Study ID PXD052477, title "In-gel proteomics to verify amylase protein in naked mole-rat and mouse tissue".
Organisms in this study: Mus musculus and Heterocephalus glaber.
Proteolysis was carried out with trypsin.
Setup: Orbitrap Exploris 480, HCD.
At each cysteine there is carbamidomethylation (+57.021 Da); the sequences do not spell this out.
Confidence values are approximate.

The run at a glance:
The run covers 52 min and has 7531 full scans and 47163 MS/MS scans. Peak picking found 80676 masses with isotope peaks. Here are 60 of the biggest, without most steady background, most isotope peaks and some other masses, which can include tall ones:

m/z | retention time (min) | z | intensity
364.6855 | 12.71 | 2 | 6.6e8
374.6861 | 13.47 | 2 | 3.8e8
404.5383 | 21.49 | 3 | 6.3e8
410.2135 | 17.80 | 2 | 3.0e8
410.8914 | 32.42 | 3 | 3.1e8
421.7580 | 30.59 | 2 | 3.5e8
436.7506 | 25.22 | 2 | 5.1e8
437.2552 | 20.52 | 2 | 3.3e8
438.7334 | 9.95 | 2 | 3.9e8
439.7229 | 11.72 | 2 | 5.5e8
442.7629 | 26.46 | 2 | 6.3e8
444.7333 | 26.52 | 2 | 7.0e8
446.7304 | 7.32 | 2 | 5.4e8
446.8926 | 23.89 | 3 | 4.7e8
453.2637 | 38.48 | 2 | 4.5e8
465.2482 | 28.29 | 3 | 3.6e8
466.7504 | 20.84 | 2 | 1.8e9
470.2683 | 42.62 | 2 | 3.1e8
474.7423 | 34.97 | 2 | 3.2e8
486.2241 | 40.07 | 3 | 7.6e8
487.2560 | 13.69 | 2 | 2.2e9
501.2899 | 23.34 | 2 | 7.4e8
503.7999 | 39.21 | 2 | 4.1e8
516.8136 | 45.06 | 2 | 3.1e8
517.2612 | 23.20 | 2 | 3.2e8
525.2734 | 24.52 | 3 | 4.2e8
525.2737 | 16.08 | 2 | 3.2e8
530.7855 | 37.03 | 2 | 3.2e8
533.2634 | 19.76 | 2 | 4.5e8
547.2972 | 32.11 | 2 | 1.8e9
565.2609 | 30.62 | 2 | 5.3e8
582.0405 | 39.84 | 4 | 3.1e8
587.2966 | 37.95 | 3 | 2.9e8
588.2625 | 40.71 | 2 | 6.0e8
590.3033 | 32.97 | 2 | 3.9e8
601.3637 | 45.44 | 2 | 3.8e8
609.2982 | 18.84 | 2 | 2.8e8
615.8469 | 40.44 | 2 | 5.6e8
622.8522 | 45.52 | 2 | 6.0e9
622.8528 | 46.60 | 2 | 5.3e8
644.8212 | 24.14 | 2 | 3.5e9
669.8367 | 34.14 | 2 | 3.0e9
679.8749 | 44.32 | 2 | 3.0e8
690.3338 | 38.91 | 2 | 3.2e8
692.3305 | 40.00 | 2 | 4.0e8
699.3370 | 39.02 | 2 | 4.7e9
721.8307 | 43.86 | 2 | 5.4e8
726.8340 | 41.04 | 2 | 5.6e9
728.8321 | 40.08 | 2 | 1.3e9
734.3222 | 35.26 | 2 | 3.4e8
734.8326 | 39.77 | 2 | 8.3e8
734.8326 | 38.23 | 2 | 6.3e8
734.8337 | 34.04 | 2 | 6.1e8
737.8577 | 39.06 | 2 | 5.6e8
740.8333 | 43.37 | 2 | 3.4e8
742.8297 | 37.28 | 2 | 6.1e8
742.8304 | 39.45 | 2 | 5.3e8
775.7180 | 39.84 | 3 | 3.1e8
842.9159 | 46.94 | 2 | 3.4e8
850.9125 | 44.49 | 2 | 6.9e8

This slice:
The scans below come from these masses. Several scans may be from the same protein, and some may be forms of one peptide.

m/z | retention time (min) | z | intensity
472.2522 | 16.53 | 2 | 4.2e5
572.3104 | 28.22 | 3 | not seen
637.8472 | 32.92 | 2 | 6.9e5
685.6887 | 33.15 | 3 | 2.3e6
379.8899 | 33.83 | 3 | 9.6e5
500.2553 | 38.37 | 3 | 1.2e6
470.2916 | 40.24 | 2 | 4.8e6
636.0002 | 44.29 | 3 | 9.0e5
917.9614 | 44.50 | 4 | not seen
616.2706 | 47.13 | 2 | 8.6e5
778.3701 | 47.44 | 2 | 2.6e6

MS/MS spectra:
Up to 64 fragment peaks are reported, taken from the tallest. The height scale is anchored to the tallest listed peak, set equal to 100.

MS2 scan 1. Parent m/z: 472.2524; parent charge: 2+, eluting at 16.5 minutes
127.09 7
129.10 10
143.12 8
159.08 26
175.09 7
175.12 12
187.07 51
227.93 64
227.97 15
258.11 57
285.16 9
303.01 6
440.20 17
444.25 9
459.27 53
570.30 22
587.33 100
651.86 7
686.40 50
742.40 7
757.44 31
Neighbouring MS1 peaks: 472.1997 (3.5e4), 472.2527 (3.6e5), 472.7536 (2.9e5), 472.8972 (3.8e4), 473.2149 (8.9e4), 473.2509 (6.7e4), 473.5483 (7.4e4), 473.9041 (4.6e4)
Top hit: DAAVQGNIR
Confidence: confident, 99%
Source protein: Peflin (Pef1, A0AAX6PF74, Heterocephalus glaber)
Interpreted peaks:
175.12 y1
459.27 y4
587.33 y5
686.40 y6
757.44 y7
187.07 b2
258.11 b3
570.30 y5-NH3
159.08 a2

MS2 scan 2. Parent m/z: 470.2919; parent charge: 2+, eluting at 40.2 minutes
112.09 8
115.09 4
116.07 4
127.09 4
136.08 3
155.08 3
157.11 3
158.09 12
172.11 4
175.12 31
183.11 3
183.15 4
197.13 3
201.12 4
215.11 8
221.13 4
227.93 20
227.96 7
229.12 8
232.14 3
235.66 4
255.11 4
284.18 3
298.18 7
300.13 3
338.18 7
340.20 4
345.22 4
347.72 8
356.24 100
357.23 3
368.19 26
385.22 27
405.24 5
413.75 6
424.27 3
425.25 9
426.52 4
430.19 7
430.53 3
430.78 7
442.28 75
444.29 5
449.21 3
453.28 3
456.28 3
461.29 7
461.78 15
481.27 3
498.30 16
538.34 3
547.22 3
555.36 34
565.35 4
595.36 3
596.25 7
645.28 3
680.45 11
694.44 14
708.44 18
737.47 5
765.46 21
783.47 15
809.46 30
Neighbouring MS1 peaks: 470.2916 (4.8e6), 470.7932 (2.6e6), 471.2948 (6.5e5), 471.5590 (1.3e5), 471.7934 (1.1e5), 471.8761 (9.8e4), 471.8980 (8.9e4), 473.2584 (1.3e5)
Top hit: LDRIPLGR
Confidence: confident, 99%
Source protein: L-xylulose reductase (DCXR, A0A0P6JBZ7, Heterocephalus glaber)
Interpreted peaks:
175.12 y1
232.14 y2
345.22 y3
442.28 y4
555.36 y5
356.24 y6^2
413.75 y7^2
229.12 b2
385.22 b3
498.30 b4
595.36 b5
298.18 b5^2
708.44 b6
765.46 b7
157.11 y1-H2O
158.09 y1-NH3
215.11 y2-NH3
424.27 y4-H2O
425.25 y4-NH3
538.34 y5-NH3
694.44 y6-NH3
347.72 y6-NH3^2
809.46 y7-NH3
405.24 y7-NH3^2
368.19 b3-NH3
201.12 a2
357.23 a3
680.45 a6
737.47 a7
461.29 parent-H2O^2
461.78 parent-NH3^2
112.09 imm(R-NH3)

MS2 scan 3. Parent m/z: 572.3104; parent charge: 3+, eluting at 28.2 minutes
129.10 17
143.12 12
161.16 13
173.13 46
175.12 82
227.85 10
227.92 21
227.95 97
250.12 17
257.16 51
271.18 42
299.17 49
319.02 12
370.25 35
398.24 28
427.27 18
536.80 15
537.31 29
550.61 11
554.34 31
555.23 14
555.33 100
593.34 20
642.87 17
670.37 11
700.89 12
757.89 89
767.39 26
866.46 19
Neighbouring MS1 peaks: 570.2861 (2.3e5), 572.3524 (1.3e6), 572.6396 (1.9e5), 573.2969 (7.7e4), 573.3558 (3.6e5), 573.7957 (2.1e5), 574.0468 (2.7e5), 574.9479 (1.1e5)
Top hit: no confident match

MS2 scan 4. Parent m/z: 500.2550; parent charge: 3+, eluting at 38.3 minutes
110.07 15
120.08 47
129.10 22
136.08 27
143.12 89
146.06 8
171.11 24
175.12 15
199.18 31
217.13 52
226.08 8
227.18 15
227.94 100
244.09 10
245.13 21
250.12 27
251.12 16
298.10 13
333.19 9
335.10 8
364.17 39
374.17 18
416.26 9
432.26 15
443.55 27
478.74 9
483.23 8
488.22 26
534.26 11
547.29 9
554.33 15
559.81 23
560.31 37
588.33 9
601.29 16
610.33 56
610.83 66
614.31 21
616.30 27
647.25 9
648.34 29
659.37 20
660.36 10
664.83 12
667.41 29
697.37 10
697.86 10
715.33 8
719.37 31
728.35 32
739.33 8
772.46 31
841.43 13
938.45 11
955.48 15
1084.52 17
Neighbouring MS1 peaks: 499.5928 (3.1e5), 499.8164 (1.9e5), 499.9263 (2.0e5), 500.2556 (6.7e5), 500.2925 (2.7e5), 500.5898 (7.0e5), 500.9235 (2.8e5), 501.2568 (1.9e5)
Top hit: AVPFENLNIHCGK
Confidence: confident, 99%
Source protein: arylamine N-acetyltransferase (GW7_01082, G5ARF4, Heterocephalus glaber)
Interpreted peaks:
364.17 y3
251.12 y4^2
614.31 y5
728.35 y6
841.43 y7
955.48 y8
1084.52 y9
616.30 y10^2
664.83 y11^2
443.55 y11^3
171.11 b2
129.10 y1-H2O
938.45 y8-NH3
534.26 y9-NH3^2
143.12 a2
374.17 PFE internal
488.22 PFEN internal
110.07 imm(H)
120.08 imm(F)

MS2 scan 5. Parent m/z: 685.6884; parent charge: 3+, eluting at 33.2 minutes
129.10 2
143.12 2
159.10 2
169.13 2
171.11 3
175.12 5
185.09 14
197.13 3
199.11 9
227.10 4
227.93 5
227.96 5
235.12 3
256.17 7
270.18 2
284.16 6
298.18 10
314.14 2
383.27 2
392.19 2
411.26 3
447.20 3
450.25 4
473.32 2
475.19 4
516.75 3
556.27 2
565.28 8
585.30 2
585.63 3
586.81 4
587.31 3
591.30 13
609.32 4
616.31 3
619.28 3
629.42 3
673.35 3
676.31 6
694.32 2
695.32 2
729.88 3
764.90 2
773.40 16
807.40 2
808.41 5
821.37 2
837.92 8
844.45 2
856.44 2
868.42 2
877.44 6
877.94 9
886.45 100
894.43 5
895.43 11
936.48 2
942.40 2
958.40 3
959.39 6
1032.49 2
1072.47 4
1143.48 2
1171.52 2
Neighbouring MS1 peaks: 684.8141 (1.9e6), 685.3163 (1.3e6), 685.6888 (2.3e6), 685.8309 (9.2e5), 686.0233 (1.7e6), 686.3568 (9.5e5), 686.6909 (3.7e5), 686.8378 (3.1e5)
Top hit: (+42.01)-AAVPESLQSQEEDRGKLR
Confidence: confident, 99%
Source protein: Sorting nexin (SNX5, A0A0P6JDG7, Heterocephalus glaber)
Interpreted peaks:
175.12 y1
473.32 y4
629.42 y5
609.32 y10^2
673.35 y11^2
729.88 y12^2
773.40 y13^2
837.92 y14^2
886.45 y15^2
591.30 y15^3
185.09 b2
284.16 b3
764.90 y13-NH3^2
877.44 y15-H2O^2
877.94 y15-NH3^2
256.17 a3
143.12 AV-CO internal
169.13 VP-CO internal
171.11 AV internal
197.13 VP internal
199.11 PE-CO internal
227.10 PE internal
314.14 PES internal

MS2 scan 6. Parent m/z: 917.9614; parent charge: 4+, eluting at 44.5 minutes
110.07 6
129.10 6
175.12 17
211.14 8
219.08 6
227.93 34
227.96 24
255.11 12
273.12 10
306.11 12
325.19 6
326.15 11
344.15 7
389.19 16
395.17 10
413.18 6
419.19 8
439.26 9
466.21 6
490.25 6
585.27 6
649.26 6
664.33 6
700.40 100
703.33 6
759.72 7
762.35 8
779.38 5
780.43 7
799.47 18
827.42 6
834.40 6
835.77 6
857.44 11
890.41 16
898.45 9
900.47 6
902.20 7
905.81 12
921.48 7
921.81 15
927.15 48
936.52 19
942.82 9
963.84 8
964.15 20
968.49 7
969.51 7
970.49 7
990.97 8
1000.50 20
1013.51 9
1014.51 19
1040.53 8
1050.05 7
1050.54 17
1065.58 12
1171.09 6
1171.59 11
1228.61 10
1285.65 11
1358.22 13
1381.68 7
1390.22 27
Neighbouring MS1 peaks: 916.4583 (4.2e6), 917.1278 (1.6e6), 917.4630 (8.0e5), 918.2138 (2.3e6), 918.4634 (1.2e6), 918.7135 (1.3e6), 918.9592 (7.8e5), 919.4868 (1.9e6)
Top hit: AGGSASAM(+15.99)LQPLLDNQVGFKNM(+15.99)QNVEHVPLSLDR
Confidence: confident, 99%
Source protein: Proteasome subunit beta (Psmb1, G5C7R9, Heterocephalus glaber)
Interpreted peaks:
175.12 y1
490.25 y4
700.40 y6
799.47 y7
936.52 y8
1065.58 y9
834.40 y14^2
898.45 y15^2
1000.50 y17^2
1050.05 y18^2
1171.09 y20^2
1228.61 y21^2
1390.22 y24^2
927.15 y24^3
273.12 b4
344.15 b5
649.26 b8
762.35 b9
890.41 b10
1358.22 y24-CH4SO^2
1381.68 y24-NH3^2
255.11 b4-H2O
326.15 b5-H2O
413.18 b6-H2O
211.14 PL internal
219.08 AM(+15.99) internal
306.11 SAM(+15.99) internal
389.19 M(+15.99)LQ internal
419.19 SAM(+15.99)L internal
439.26 PLLD internal
110.07 imm(H)
1171.59 y20^2+i

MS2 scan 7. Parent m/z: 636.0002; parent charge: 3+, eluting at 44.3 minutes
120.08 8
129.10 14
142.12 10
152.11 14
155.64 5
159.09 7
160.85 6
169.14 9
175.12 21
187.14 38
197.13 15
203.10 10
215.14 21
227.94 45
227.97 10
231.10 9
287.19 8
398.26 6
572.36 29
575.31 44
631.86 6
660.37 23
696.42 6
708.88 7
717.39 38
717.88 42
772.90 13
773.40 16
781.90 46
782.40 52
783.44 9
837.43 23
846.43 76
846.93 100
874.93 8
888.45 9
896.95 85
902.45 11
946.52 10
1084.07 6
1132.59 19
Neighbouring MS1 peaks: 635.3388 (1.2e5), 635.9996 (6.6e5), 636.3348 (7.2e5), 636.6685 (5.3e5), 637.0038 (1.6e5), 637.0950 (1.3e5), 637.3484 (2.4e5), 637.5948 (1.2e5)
Top hit: LTEENGIWYLDQIRR
Confidence: confident, 99%
Source protein: arylamine N-acetyltransferase (GW7_01082, G5ARF4, Heterocephalus glaber)
Interpreted peaks:
175.12 y1
572.36 y4
575.31 y8^2
631.86 y9^2
660.37 y10^2
717.39 y11^2
781.90 y12^2
846.43 y13^2
896.95 y14^2
215.14 b2
783.44 y6-NH3
946.52 y7-NH3
1132.59 y8-NH3
708.88 y11-NH3^2
772.90 y12-H2O^2
773.40 y12-NH3^2
837.43 y13-H2O^2
888.45 y14-NH3^2
197.13 b2-H2O
187.14 a2
203.10 TE-CO internal
231.10 TE internal
159.09 imm(W)
782.40 y12^2+i
846.93 y13^2+i

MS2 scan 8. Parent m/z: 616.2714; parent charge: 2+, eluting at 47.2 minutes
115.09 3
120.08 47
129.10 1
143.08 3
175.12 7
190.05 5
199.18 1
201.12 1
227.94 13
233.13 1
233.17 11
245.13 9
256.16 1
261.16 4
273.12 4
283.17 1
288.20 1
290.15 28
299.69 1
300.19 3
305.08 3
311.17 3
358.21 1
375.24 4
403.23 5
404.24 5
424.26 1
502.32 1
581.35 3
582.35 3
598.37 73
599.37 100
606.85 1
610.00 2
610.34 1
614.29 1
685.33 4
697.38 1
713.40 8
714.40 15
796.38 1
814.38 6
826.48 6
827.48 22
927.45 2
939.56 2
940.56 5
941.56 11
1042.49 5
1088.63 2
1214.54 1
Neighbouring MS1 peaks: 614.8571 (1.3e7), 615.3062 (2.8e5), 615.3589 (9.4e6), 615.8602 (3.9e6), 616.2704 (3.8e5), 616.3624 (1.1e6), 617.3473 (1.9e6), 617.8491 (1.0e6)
Top hit: (+42.01)-M(+15.99)DIEAYFER
Confidence: confident, 99%
Source protein: arylamine N-acetyltransferase (GW7_01082, G5ARF4, Heterocephalus glaber) (or a close relative)
Interpreted peaks:
175.12 y1
614.29 y4
685.33 y5
814.38 y6
927.45 y7
1042.49 y8
190.05 b1
305.08 b2
120.08 imm(F)

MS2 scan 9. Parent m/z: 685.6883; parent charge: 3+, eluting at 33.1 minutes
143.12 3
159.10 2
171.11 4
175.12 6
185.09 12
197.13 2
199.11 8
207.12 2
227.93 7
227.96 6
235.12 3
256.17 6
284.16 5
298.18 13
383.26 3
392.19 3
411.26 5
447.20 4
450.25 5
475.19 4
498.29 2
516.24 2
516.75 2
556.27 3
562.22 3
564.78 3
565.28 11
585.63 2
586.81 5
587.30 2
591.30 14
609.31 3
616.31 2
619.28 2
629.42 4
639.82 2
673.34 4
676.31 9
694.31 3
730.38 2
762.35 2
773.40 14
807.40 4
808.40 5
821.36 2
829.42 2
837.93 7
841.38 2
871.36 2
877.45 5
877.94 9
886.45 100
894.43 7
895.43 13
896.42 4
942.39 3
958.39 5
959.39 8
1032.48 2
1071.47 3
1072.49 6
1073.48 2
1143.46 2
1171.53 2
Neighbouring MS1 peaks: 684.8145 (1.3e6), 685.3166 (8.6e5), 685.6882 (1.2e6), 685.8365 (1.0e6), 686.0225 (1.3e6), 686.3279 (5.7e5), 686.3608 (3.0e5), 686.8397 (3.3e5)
Same precursor as scan 5 and at about the same time. Shared peaks include scan 5's y1, y5, y10^2, y11^2, y13^2, y14^2, y15^2 and y15^3.
Top hit: (+42.01)-AAVPESLQSQEEDRGKLR
Confidence: probable, 90%
Source protein: Sorting nexin (SNX5, A0A0P6JDG7, Heterocephalus glaber)
Interpreted peaks:
175.12 y1
629.42 y5
609.31 y10^2
673.34 y11^2
773.40 y13^2
837.93 y14^2
886.45 y15^2
591.30 y15^3
185.09 b2
284.16 b3
829.42 y14-NH3^2
877.45 y15-H2O^2
877.94 y15-NH3^2
256.17 a3
143.12 AV-CO internal
171.11 AV internal
197.13 VP internal

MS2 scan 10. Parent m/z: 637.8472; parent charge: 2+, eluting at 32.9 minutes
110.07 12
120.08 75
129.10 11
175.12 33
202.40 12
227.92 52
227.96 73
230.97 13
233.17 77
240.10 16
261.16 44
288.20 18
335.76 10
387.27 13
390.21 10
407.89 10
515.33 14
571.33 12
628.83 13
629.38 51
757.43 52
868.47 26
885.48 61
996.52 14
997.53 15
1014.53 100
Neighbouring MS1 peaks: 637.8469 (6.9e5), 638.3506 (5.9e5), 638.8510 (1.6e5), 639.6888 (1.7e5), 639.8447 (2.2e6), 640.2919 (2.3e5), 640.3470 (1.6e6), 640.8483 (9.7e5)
Top hit: FLEQQNQVLR
Confidence: confident, 99%
Source protein: Keratin, type II cytoskeletal 2 epidermal (Krt2, Q3TTY5, Mus musculus) (or a close relative)
Interpreted peaks:
175.12 y1
288.20 y2
387.27 y3
515.33 y4
629.38 y5
757.43 y6
885.48 y7
1014.53 y8
261.16 b2
390.21 b3
868.47 y7-NH3
996.52 y8-H2O
233.17 a2
120.08 imm(F)
997.53 y8-H2O+i

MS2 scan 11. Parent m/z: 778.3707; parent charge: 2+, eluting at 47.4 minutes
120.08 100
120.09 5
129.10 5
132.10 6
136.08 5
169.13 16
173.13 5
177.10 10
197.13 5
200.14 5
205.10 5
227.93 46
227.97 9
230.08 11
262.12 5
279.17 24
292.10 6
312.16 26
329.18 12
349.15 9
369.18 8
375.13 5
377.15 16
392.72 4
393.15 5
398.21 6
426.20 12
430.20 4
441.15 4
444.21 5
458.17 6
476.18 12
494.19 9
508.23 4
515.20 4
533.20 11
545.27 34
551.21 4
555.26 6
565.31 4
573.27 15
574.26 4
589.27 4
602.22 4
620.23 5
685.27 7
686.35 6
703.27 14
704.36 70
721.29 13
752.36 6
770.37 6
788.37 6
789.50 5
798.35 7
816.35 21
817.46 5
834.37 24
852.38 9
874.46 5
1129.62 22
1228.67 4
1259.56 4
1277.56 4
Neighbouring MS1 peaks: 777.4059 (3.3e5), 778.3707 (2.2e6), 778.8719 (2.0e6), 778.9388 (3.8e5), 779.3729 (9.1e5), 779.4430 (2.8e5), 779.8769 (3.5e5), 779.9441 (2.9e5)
Top hit: SGM(+15.99)TTGSTLPVDGGFL
Confidence: confident, 99%
Source protein: L-xylulose reductase (DCXR, A0A0P6JBZ7, Heterocephalus glaber)
Interpreted peaks:
132.10 y1
279.17 y2
704.36 y7
817.46 y8
292.10 b3
393.15 b4
494.19 b5
551.21 b6
852.38 b9
1277.56 b14
686.35 y7-H2O
375.13 b4-H2O
430.20 b5-CH4SO
476.18 b5-H2O
533.20 b6-H2O
620.23 b7-H2O
721.29 b8-H2O
834.37 b9-H2O
1259.56 b14-H2O
169.13 PV-CO internal
177.10 GF-CO internal
197.13 PV internal
205.10 GF internal
230.08 DGG internal
262.12 GGF internal
312.16 PVD internal
369.18 PVDG internal
377.15 DGGF internal
426.20 PVDGG internal
573.27 PVDGGF internal
120.08 imm(F)

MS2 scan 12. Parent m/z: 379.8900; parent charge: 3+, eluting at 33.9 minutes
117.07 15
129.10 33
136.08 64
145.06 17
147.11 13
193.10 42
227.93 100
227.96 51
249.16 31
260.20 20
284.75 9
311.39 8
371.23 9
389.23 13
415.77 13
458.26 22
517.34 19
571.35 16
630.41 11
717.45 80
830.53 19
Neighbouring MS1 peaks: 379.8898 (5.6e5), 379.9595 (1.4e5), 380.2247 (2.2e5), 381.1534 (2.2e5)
Top hit: SGYISIKELK
Confidence: likely, 80%
Close rivals: SGYISLKELK (unlikely, 20%)
The sequence fits with Ile and with Leu.
Source protein: Peflin (Pef1, A0AAX6PF74, Heterocephalus glaber)
Interpreted peaks for the first candidate:
147.11 y1
260.20 y2
389.23 y3
517.34 y4
717.45 y6
830.53 y7
415.77 y7^2
145.06 b2
129.10 y1-H2O
371.23 y3-H2O
117.07 a2
458.26 SIKE internal
136.08 imm(Y)

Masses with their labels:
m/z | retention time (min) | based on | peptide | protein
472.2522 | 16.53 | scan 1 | DAAVQGNIR | Pef1
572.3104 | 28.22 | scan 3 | no label | -
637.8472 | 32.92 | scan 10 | FLEQQNQVLR | Krt2 (or a close relative)
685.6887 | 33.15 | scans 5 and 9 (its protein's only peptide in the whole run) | (+42.01)-AAVPESLQSQEEDRGKLR | SNX5 (rests on one peptide)
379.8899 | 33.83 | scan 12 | SGYISIKELK (I or L uncertain) | Pef1
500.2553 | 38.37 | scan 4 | AVPFENLNIHCGK | arylamine N-acetyltransferase (G5ARF4)
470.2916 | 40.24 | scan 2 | LDRIPLGR | DCXR
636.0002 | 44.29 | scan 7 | LTEENGIWYLDQIRR | arylamine N-acetyltransferase (G5ARF4)
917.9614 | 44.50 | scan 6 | AGGSASAM(+15.99)LQPLLDNQVGFKNM(+15.99)QNVEHVPLSLDR | Psmb1
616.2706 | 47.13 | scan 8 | (+42.01)-M(+15.99)DIEAYFER | arylamine N-acetyltransferase (G5ARF4) (or a close relative)
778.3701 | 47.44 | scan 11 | SGM(+15.99)TTGSTLPVDGGFL | DCXR

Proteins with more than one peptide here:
- Scans 1 and 12: 2 peptides of Peflin (Pef1, A0AAX6PF74, Heterocephalus glaber). These scans cover residues 120-129 and 250-258 of its 273 residues.
- Scans 2 and 11: 2 peptides of L-xylulose reductase (DCXR, A0A0P6JBZ7, Heterocephalus glaber). These scans cover residues 201-208 and 227-242 of its 244 residues.
- Scans 4, 7 and 8: 3 peptides of arylamine N-acetyltransferase (GW7_01082, G5ARF4, Heterocephalus glaber). These scans cover residues 1-9, 34-46 and 152-166 of its 290 residues. 1 of the peptides could also come from a close relative.